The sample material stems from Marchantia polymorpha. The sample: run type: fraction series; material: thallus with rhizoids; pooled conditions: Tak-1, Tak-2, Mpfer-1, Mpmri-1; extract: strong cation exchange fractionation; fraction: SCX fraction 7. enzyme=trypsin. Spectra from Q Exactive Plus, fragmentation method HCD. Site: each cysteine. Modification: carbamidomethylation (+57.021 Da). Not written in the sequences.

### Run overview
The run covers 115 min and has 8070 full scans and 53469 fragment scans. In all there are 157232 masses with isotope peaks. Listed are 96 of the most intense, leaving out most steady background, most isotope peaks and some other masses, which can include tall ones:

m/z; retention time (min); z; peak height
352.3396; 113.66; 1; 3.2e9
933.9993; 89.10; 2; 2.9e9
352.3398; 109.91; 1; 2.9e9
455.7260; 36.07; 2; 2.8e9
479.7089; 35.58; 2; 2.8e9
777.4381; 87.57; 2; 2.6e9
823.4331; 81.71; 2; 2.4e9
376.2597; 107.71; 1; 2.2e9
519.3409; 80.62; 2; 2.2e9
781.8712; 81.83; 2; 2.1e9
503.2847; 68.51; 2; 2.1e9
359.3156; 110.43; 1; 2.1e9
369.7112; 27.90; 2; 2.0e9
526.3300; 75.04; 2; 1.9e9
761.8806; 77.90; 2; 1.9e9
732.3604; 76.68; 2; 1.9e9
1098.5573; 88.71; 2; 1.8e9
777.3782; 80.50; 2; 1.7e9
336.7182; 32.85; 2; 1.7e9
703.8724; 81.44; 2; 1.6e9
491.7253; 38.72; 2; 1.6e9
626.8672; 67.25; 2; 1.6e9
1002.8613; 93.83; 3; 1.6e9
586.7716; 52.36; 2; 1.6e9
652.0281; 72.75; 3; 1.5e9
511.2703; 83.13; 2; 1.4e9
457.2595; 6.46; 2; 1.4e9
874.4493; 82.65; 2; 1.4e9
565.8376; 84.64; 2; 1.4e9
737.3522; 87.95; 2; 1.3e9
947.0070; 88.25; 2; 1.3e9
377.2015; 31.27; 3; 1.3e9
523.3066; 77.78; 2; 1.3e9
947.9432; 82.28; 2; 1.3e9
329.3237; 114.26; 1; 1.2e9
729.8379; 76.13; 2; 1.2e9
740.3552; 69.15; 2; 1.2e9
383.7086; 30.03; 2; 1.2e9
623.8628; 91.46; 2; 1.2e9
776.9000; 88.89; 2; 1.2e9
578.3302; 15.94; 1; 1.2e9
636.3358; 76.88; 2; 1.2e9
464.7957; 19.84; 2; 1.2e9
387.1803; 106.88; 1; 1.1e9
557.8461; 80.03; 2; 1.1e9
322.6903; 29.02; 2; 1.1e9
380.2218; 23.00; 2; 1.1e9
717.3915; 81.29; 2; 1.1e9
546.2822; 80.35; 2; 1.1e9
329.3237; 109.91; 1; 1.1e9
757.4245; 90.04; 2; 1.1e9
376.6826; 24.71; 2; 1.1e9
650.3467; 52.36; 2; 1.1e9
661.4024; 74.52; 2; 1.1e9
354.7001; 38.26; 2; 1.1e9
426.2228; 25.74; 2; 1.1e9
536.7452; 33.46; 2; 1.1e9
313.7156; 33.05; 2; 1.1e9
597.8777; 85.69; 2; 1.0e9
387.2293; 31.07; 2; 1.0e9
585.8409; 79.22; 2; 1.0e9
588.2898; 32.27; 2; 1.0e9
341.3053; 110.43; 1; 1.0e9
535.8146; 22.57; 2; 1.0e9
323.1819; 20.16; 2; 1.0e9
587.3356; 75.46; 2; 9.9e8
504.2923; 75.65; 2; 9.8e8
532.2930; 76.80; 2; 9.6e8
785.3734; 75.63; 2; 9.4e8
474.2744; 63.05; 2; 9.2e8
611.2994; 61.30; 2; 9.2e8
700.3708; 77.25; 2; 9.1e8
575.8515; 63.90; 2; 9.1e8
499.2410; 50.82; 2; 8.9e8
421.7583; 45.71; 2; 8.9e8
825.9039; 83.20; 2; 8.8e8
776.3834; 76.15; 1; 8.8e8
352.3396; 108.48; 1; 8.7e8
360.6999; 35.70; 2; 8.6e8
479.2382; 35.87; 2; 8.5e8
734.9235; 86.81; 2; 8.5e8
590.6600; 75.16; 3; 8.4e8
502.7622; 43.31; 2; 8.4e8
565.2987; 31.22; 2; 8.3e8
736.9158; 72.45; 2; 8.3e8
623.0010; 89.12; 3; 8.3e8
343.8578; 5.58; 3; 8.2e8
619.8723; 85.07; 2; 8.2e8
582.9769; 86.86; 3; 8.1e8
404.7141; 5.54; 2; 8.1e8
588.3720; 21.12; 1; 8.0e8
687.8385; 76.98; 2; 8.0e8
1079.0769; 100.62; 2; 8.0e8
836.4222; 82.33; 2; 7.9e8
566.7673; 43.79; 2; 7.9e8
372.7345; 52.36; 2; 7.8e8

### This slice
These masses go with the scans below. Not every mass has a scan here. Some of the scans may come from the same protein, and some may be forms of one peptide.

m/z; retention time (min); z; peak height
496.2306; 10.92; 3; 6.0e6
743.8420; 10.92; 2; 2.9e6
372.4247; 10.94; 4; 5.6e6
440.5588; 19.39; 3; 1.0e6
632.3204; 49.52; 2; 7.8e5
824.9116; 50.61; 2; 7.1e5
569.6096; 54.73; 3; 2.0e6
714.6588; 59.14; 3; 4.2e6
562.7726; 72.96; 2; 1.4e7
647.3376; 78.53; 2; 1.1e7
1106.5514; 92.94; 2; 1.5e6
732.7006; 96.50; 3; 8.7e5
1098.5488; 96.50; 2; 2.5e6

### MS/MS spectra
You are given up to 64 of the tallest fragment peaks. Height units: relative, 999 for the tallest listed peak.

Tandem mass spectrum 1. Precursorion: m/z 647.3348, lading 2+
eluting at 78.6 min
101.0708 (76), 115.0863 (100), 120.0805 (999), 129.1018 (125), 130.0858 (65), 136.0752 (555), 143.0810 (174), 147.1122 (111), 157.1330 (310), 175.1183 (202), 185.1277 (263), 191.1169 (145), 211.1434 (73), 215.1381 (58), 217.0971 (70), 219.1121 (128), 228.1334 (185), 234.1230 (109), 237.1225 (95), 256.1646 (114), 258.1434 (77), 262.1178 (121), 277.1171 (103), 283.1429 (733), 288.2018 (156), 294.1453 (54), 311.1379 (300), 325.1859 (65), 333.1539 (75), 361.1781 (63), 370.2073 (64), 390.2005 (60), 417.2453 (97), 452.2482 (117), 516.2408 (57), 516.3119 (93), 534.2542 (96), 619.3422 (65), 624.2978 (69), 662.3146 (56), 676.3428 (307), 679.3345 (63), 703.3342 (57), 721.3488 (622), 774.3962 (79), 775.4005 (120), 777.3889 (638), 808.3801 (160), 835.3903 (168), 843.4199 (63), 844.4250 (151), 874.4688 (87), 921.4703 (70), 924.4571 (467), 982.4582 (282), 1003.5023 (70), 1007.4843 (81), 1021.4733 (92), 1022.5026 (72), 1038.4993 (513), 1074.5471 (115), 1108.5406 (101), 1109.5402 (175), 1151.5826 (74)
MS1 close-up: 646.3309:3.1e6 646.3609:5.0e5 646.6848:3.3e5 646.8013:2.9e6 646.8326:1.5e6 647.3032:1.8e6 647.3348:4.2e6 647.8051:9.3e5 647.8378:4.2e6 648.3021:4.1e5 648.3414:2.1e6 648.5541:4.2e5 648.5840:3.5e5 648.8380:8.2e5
Proposed peptide: AALNFTCVELR 99%
Fragment assignments:
- 115.0863: a2
- 120.0805: imm F
- 143.0810: b2
- 175.1183: y1
- 256.1646: b3
- 288.2018: y2
- 370.2073: b4
- 417.2453: y3
- 516.3119: y4
- 676.3428: y5
- 777.3889: y6
- 924.4571: y7
- 1021.4733: y8-NH3
- 1038.4993: y8
- 1151.5826: y9

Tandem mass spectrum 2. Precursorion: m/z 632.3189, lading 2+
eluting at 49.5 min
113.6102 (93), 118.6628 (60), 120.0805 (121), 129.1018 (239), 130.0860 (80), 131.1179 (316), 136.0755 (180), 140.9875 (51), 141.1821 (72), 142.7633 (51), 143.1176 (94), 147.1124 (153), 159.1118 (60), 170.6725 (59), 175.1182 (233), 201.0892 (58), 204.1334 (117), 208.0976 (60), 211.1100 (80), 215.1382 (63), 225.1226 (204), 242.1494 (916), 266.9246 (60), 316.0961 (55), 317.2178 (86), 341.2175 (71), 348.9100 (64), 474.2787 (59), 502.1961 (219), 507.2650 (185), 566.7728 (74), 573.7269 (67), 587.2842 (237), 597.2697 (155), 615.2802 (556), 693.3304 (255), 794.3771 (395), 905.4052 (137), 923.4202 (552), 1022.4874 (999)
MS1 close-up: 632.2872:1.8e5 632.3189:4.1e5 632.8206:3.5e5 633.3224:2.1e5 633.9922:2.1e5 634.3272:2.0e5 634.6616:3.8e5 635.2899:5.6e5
Proposed peptide: LQVETGEGQFR 99%
Fragment assignments:
- 120.0805: imm F
- 175.1182: y1
- 225.1226: b2-NH3
- 242.1494: b2
- 341.2175: b3
- 507.2650: y4
- 566.7728: y10-H2O 2+
- 693.3304: y6
- 794.3771: y7
- 905.4052: y8-H2O
- 923.4202: y8
- 1022.4874: y9

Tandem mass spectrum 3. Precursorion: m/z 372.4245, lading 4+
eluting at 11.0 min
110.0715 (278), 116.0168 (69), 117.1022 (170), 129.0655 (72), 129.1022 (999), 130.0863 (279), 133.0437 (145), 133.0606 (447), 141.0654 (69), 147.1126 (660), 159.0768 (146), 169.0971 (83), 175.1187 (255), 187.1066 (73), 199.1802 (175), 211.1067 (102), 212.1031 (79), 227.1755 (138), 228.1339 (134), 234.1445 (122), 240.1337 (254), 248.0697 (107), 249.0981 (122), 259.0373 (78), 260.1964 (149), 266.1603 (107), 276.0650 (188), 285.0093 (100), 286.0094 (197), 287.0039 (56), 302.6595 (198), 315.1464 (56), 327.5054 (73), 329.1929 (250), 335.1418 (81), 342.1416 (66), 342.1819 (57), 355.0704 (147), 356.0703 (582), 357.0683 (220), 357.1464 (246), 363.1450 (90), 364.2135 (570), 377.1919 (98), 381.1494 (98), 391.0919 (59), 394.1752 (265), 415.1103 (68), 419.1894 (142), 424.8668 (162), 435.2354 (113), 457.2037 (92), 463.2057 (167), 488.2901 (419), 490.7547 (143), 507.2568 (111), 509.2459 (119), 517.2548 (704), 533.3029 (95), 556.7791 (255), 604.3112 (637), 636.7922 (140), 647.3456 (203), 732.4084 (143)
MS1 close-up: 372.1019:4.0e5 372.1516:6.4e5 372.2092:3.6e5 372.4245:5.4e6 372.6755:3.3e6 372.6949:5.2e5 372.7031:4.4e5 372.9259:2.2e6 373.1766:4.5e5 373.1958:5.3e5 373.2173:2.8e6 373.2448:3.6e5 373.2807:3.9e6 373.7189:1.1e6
Proposed peptide: VDCDQHKPLCSK 99%
Fragment assignments:
- 110.0715: imm H
- 129.1022: y1-H2O
- 130.0863: y1-NH3
- 133.0437: imm C(cam)
- 147.1126: y1
- 187.1066: a2
- 234.1445: y2
- 302.6595: y5 2+
- 381.1494: internal-DQH
- 391.0919: internal-DCD
- 394.1752: y3
- 424.8668: y10 3+
- 435.2354: y7 2+
- 463.2057: y11 3+
- 490.7547: y8-NH3 2+
- 507.2568: y4
- 509.2459: internal-DQHK
- 556.7791: y9 2+
- 604.3112: y5
- 636.7922: y10 2+
- 732.4084: y6

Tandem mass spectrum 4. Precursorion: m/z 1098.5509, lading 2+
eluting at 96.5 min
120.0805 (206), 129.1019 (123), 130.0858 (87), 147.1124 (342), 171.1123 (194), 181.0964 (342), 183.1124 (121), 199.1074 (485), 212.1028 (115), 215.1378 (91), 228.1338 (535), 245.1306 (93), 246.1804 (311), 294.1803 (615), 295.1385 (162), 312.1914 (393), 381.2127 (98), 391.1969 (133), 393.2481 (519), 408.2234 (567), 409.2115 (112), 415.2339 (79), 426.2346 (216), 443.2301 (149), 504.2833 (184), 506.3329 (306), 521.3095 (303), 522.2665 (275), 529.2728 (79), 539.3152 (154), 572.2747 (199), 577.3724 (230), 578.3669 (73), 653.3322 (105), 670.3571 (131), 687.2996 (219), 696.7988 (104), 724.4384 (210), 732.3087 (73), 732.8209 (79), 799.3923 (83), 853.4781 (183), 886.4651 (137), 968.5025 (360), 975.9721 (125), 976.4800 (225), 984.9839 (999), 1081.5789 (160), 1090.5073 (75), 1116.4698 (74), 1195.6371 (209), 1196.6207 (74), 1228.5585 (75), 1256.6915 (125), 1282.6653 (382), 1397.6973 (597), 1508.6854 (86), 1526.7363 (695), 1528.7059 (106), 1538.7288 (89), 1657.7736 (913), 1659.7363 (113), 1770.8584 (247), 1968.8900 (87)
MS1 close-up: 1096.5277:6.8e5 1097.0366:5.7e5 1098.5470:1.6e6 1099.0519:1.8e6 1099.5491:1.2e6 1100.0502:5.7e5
Proposed peptide: LNPTLMEDSNLDEFALFVK 99%
Fragment assignments:
- 120.0805: imm F
- 129.1019: y1-H2O
- 130.0858: y1-NH3
- 147.1124: y1
- 171.1123: internal-PT-CO
- 181.0964: internal-PT-H2O
- 199.1074: internal-PT
- 212.1028: internal-NP
- 215.1378: internal-TL
- 228.1338: b2
- 245.1306: internal-LM
- 246.1804: y2
- 294.1803: internal-PTL-H2O
- 312.1914: internal-PTL
- 393.2481: y3
- 408.2234: b4-H2O
- 409.2115: b4-NH3
- 426.2346: b4
- 443.2301: internal-PTLM
- 506.3329: y4
- 521.3095: b5-H2O
- 539.3152: b5
- 572.2747: internal-PTLME
- 577.3724: y5
- 653.3322: b6-NH3
- 670.3571: b6
- 687.2996: internal-PTLMED
- 724.4384: y6
- 799.3923: b7
- 853.4781: y7
- 968.5025: y8
- 975.9721: y17-H2O 2+
- 976.4800: y17-H2O 2+ iso1
- 984.9839: y17 2+
- 1195.6371: y10
- 1282.6653: y11
- 1397.6973: y12
- 1526.7363: y13
- 1657.7736: y14
- 1770.8584: y15

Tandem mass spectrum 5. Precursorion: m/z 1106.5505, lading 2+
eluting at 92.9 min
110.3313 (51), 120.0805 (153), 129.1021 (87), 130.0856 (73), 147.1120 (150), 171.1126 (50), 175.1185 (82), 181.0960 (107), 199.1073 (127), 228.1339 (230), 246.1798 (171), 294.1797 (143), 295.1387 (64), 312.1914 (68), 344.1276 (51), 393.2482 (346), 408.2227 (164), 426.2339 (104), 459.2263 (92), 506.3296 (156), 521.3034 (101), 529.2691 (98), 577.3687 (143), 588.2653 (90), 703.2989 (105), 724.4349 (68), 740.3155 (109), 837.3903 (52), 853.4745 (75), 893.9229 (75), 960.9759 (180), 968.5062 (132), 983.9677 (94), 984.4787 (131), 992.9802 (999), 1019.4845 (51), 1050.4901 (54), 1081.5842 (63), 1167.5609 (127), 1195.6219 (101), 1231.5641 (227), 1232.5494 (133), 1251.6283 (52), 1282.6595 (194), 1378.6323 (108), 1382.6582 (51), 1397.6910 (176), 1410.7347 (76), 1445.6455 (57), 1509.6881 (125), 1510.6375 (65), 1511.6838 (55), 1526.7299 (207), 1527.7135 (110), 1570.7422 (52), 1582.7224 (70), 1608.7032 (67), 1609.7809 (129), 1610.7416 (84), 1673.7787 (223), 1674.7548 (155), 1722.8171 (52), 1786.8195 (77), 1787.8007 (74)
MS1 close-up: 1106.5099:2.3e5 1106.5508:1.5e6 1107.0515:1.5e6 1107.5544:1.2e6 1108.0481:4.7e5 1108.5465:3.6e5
Compared with scan 4, the neutral mass is about 16.00 Da heavier. The peaks in common include scan 4's y5, y6, y7, y8, y10, y11, y12 and y13. Moved by the same mass, divided by the ion's charge: scan 4's y14 to 1673.7787, y17 2+ to 992.9802.
Proposed peptide: LNPTLM(+15.99)EDSNLDEFALFVK 99%
Fragment assignments:
- 120.0805: imm F
- 129.1021: y1-H2O
- 130.0856: y1-NH3
- 147.1120: y1
- 171.1126: internal-PT-CO
- 181.0960: internal-PT-H2O
- 199.1073: internal-PT
- 228.1339: b2
- 246.1798: y2
- 294.1797: internal-PTL-H2O
- 312.1914: internal-PTL
- 393.2482: y3
- 408.2227: b4-H2O
- 426.2339: b4
- 459.2263: internal-PTLM(+15.99)
- 506.3296: y4
- 521.3034: b5-H2O
- 577.3687: y5
- 588.2653: internal-PTLM(+15.99)E
- 724.4349: y6
- 837.3903: y14 2+
- 853.4745: y7
- 893.9229: y15 2+
- 960.9759: y17-CH4SO 2+
- 968.5062: y8
- 983.9677: y17-H2O 2+
- 984.4787: y17-NH3 2+
- 992.9802: y17 2+
- 1081.5842: y9
- 1195.6219: y10
- 1282.6595: y11
- 1397.6910: y12
- 1509.6881: y13-NH3
- 1526.7299: y13
- 1673.7787: y14

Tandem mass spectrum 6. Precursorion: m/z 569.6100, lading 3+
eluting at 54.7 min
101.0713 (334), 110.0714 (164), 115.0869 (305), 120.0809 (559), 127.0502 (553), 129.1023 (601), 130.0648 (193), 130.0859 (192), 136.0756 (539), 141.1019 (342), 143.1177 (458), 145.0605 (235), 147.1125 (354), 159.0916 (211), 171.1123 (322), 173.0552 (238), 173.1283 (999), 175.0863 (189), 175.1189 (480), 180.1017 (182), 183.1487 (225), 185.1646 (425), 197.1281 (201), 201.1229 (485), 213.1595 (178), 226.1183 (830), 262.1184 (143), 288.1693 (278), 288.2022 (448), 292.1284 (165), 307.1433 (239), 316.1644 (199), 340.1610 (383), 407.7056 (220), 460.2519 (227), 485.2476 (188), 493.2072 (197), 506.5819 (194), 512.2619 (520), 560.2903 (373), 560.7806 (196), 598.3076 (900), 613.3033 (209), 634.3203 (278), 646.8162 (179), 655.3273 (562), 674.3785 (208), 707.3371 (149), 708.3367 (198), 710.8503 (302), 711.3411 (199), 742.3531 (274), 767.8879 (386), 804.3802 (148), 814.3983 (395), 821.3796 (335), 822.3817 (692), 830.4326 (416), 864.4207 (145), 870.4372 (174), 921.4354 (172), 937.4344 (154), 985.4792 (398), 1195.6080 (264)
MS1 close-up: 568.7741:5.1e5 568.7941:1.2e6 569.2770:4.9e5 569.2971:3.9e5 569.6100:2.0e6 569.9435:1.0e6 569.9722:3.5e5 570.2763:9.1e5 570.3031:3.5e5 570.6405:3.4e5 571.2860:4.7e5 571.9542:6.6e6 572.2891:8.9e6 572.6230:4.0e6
Proposed peptide: GDPQNPIDKEQFYR 99%
Fragment assignments:
- 101.0713: imm Q
- 120.0809: imm F
- 136.0756: imm Y
- 145.0605: a2
- 173.0552: b2
- 175.1189: y1
- 340.1610: internal-PQN
- 485.2476: y3
- 512.2619: y12 3+
- 598.3076: y9 2+
- 613.3033: y4
- 646.8162: y10-NH3 2+
- 655.3273: y10 2+
- 710.8503: y11-NH3 2+
- 742.3531: y5
- 767.8879: y12 2+
- 870.4372: y6
- 985.4792: y7
- 1195.6080: y9

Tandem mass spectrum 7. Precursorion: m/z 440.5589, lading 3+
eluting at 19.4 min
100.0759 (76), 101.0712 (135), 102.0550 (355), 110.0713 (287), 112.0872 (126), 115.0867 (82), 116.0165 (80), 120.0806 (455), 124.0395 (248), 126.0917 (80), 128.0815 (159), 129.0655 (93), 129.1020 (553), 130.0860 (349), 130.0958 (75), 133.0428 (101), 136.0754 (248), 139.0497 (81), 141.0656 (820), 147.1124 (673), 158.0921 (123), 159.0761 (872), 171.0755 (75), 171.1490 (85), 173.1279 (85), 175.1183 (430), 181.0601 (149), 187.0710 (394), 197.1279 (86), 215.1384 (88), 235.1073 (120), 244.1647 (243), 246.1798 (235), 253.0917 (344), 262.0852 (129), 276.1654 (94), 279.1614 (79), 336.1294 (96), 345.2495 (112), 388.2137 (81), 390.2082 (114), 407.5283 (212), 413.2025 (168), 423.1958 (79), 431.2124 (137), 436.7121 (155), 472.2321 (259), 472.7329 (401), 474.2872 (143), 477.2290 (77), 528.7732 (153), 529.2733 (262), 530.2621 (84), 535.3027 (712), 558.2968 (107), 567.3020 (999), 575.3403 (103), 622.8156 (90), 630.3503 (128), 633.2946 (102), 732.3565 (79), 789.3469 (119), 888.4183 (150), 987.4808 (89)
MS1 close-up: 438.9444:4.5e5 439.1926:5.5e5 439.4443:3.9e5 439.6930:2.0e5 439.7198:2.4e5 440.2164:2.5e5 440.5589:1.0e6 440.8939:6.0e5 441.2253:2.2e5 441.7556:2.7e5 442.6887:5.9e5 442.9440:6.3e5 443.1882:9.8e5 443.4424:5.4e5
Proposed peptide: GEGRPTM(+15.99)TEVVK 90%
Fragment assignments:
- 102.0550: imm E
- 112.0872: imm R-NH3
- 129.1020: y1-H2O
- 130.0860: y1-NH3
- 147.1124: y1
- 159.0761: a2
- 173.1279: y3 2+
- 187.0710: b2
- 246.1798: y2
- 345.2495: y3
- 474.2872: y4
- 535.3027: y10-CH4SO 2+
- 558.2968: y10-H2O 2+
- 567.3020: y10 2+
- 575.3403: y5
- 622.8156: y11-H2O 2+

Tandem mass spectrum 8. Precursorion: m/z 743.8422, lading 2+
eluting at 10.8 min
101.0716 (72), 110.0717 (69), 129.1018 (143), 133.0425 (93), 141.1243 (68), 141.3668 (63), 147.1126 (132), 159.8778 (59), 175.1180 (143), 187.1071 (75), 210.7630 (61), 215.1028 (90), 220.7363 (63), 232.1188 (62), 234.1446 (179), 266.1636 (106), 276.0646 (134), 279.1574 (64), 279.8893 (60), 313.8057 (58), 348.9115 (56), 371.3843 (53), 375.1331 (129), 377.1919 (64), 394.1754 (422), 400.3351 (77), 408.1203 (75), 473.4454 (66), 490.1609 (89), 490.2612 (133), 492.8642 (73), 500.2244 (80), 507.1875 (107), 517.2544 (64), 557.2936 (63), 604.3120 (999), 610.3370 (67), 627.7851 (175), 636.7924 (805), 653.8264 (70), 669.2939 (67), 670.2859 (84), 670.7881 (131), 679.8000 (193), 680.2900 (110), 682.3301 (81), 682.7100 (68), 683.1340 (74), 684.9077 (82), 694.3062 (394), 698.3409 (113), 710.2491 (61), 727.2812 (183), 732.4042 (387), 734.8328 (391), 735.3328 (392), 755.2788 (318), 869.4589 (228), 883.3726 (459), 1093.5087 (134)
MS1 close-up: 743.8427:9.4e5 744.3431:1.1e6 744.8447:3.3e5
Same neutral mass as scan 3, at another charge and at about the same time. Recurring here: that scan's y1, y2, y3, y5, y6 and y10 2+.
Proposed peptide: VDCDQHKPLCSK 99%
Fragment assignments:
- 101.0716: imm Q
- 110.0717: imm H
- 129.1018: y1-H2O
- 133.0425: imm C(cam)
- 147.1126: y1
- 187.1071: a2
- 215.1028: b2
- 234.1446: y2
- 276.0646: internal-DC
- 375.1331: b3
- 394.1754: y3
- 490.1609: b4
- 490.2612: y8-H2O 2+
- 604.3120: y5
- 627.7851: y10-H2O 2+
- 636.7924: y10 2+
- 670.7881: b11 2+
- 694.3062: y11 2+
- 727.2812: a6
- 732.4042: y6
- 734.8328: precursor-H2O 2+
- 735.3328: precursor-NH3 2+
- 755.2788: b6
- 869.4589: y7
- 883.3726: b7
- 1093.5087: b9

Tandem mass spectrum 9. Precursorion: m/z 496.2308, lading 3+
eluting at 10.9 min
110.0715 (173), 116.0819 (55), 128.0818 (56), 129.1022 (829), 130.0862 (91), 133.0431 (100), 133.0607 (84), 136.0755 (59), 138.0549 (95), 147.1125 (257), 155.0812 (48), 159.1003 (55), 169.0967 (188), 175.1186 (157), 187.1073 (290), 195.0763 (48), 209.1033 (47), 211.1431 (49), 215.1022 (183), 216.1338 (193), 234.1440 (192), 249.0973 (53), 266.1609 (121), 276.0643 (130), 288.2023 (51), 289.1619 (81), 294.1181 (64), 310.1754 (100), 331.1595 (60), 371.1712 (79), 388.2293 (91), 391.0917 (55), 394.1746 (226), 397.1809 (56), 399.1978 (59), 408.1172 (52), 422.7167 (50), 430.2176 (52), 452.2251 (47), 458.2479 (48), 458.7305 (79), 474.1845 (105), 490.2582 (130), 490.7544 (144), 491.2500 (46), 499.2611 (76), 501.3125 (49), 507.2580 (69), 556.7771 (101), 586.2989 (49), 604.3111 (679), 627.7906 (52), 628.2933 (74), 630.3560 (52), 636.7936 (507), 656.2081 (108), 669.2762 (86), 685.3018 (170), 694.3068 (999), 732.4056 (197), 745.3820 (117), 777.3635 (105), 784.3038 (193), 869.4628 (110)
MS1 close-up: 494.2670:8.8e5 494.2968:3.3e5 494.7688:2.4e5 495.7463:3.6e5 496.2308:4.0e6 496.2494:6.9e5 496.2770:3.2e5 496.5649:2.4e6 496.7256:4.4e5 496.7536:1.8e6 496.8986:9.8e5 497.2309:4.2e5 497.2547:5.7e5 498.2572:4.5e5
Same neutral mass as scan 8, at another charge and at about the same time. Recurring here: scan 8's y1, y2, y3, y5, y6, y7, y10 2+ and y11 2+.
Proposed peptide: VDCDQHKPLCSK 99%
Fragment assignments:
- 110.0715: imm H
- 129.1022: y1-H2O
- 130.0862: y1-NH3
- 133.0431: imm C(cam)
- 147.1125: y1
- 187.1073: a2
- 211.1431: internal-PL
- 215.1022: b2
- 216.1338: y2-H2O
- 234.1440: y2
- 266.1609: internal-HK
- 276.0643: internal-DC
- 371.1712: internal-PLC
- 391.0917: internal-DCD
- 394.1746: y3
- 490.2582: y8-H2O 2+
- 490.7544: y8-NH3 2+
- 499.2611: y8 2+
- 507.2580: y4
- 556.7771: y9 2+
- 586.2989: y5-H2O
- 604.3111: y5
- 627.7906: y10-H2O 2+
- 628.2933: y10-H2O 2+ iso1
- 636.7936: y10 2+
- 685.3018: y11-H2O 2+
- 694.3068: y11 2+
- 732.4056: y6
- 869.4628: y7

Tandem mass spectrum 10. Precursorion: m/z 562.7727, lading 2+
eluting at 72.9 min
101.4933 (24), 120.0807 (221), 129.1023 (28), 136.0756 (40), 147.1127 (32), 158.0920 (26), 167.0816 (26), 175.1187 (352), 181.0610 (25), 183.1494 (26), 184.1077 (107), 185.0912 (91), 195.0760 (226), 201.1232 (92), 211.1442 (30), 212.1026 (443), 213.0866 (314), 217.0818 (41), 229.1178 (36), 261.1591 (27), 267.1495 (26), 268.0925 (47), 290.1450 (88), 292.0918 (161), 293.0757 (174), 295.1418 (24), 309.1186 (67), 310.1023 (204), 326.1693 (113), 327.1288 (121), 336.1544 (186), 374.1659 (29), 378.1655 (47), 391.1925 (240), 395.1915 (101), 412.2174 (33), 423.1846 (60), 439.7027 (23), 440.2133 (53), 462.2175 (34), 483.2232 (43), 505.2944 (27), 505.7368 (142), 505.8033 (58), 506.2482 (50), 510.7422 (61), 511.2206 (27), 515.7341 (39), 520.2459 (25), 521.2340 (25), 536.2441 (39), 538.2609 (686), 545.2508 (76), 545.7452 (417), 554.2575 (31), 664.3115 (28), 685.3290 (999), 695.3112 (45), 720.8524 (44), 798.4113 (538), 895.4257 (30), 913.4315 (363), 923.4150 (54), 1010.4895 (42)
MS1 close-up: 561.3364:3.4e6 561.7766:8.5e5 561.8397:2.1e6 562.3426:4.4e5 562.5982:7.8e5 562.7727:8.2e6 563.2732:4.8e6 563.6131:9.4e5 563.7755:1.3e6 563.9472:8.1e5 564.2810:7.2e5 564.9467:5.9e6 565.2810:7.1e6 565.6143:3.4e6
Proposed peptide: NPDIFFTDR 99%
Fragment assignments:
- 120.0807: imm F
- 158.0920: y1-NH3
- 175.1187: y1
- 184.1077: a2
- 185.0912: internal-PD-CO
- 195.0760: b2-NH3
- 201.1232: internal-DI-CO
- 212.1026: b2
- 213.0866: internal-PD
- 217.0818: internal-TD
- 229.1178: internal-DI
- 261.1591: internal-IF
- 267.1495: internal-FF-CO
- 290.1450: y2
- 295.1418: internal-FF
- 309.1186: b3-H2O
- 310.1023: b3-NH3
- 326.1693: internal-PDI
- 327.1288: b3
- 374.1659: y3-NH3
- 391.1925: y3
- 412.2174: a4
- 423.1846: b4-NH3
- 440.2133: b4
- 511.2206: internal-FFTD
- 520.2459: y4-H2O
- 521.2340: y4-NH3
- 538.2609: y4
- 554.2575: precursor-NH3 2+
- 685.3290: y5
- 798.4113: y6
- 895.4257: y7-H2O
- 913.4315: y7
- 1010.4895: y8

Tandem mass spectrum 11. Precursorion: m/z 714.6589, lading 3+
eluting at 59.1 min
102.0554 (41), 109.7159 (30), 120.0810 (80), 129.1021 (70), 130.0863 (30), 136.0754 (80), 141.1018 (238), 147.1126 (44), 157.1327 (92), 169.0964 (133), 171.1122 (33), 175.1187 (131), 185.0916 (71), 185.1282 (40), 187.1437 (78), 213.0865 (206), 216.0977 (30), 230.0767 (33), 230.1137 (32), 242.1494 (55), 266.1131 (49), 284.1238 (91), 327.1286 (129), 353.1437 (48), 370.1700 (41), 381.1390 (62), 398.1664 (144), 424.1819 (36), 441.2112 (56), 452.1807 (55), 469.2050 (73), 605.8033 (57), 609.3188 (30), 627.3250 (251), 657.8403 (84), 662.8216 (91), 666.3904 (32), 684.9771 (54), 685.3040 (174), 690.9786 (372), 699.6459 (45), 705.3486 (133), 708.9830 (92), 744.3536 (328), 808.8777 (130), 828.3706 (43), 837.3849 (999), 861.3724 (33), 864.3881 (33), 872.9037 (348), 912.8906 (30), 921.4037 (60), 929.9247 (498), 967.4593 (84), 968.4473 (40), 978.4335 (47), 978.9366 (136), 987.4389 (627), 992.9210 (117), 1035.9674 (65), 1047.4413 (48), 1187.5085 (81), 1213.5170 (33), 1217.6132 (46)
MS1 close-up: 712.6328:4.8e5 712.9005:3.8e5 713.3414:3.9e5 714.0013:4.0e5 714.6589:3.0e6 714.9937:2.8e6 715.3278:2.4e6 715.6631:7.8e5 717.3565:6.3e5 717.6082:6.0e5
Proposed peptide: APDNAGEYNSRPQDTGFFR 99%
Fragment assignments:
- 102.0554: imm E
- 120.0810: imm F
- 136.0754: imm Y
- 141.1018: a2
- 169.0964: b2
- 175.1187: y1
- 185.0916: internal-PD-CO
- 213.0865: internal-PD
- 230.0767: internal-DN
- 266.1131: b3-H2O
- 284.1238: b3
- 327.1286: internal-PDN
- 370.1700: a4
- 381.1390: b4-NH3
- 398.1664: b4
- 441.2112: a5
- 452.1807: b5-NH3
- 469.2050: b5
- 605.8033: y10 2+
- 609.3188: y5-H2O
- 627.3250: y5
- 662.8216: y11 2+
- 690.9786: y18 3+
- 708.9830: precursor-NH3 3+
- 744.3536: y12 2+
- 808.8777: y13 2+
- 837.3849: y14 2+
- 864.3881: y15-NH3 2+
- 872.9037: y15 2+
- 921.4037: y16-NH3 2+
- 929.9247: y16 2+
- 967.4593: y8
- 978.4335: y17-H2O 2+
- 987.4389: y17 2+
- 1035.9674: y18 2+

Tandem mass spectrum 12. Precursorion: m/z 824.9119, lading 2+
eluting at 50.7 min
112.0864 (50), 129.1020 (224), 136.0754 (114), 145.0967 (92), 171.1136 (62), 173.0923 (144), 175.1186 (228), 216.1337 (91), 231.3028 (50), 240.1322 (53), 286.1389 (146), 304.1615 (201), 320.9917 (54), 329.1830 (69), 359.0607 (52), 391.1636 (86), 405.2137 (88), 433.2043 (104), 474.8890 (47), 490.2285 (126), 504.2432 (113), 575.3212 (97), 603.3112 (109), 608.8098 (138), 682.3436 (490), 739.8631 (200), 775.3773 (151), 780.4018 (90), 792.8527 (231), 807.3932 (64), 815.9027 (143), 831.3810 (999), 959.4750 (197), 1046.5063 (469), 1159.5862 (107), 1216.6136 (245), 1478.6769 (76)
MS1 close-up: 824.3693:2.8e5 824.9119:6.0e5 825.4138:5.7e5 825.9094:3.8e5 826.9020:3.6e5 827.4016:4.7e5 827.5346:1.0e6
Proposed peptide: VADFGLSKPTAEEER 99%
Fragment assignments:
- 112.0864: imm R-NH3
- 145.0967: internal-TA-CO
- 171.1136: b2
- 173.0923: internal-TA
- 175.1186: y1
- 216.1337: internal-SK
- 286.1389: b3
- 304.1615: y2
- 405.2137: a4
- 433.2043: b4
- 490.2285: b5
- 603.3112: b6
- 608.8098: b12 2+
- 682.3436: y12 2+
- 739.8631: y13 2+
- 775.3773: y14 2+
- 815.9027: precursor-H2O 2+
- 831.3810: y7
- 959.4750: y8
- 1046.5063: y9
- 1159.5862: y10
- 1216.6136: b12

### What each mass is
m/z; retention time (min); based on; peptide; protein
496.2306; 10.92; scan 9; VDCDQHKPLCSK; protein disulfide-isomerase (A0A176WRD3)
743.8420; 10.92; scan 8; VDCDQHKPLCSK; protein disulfide-isomerase (A0A176WRD3)
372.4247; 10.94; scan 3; VDCDQHKPLCSK; protein disulfide-isomerase (A0A176WRD3)
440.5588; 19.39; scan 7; GEGRPTM(+15.99)TEVVK; Protein kinase domain-containing protein (A0AAF6BKD9)
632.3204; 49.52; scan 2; LQVETGEGQFR; RING-type domain-containing protein (A0AAF6BDT6)
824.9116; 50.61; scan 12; VADFGLSKPTAEEER; Protein kinase domain-containing protein (A0AAF6BKD9)
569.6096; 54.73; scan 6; GDPQNPIDKEQFYR; RING-type domain-containing protein (A0AAF6BDT6)
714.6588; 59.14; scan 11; APDNAGEYNSRPQDTGFFR; Beta-amylase (A0A176VRV3)
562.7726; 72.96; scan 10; NPDIFFTDR; Beta-amylase (A0A176VRV3)
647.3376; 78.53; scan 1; AALNFTCVELR; Beta-amylase (A0A176VRV3)
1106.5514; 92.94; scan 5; LNPTLM(+15.99)EDSNLDEFALFVK; Beta-amylase (A0A176VRV3)
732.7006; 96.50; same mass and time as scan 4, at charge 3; LNPTLMEDSNLDEFALFVK; Beta-amylase (A0A176VRV3)
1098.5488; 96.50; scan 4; LNPTLMEDSNLDEFALFVK; Beta-amylase (A0A176VRV3)

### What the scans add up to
- Scans 1, 4, 5, 10 and 11: 4 peptides of Beta-amylase (AXG93_3509s1060, A0A176VRV3). These scans cover residues 257-265, 371-389, 475-485 and 558-576 of its 587 residues.
- Scans 2 and 6: 2 peptides of RING-type domain-containing protein (Mp_5g01480, A0AAF6BDT6). These scans cover residues 1655-1668 and 4662-4672 of its 4857 residues.
- Scans 7 and 12: 2 peptides of Protein kinase domain-containing protein (Mp_5g20400, A0AAF6BKD9). These scans cover residues 783-797 and 897-908 of its 980 residues.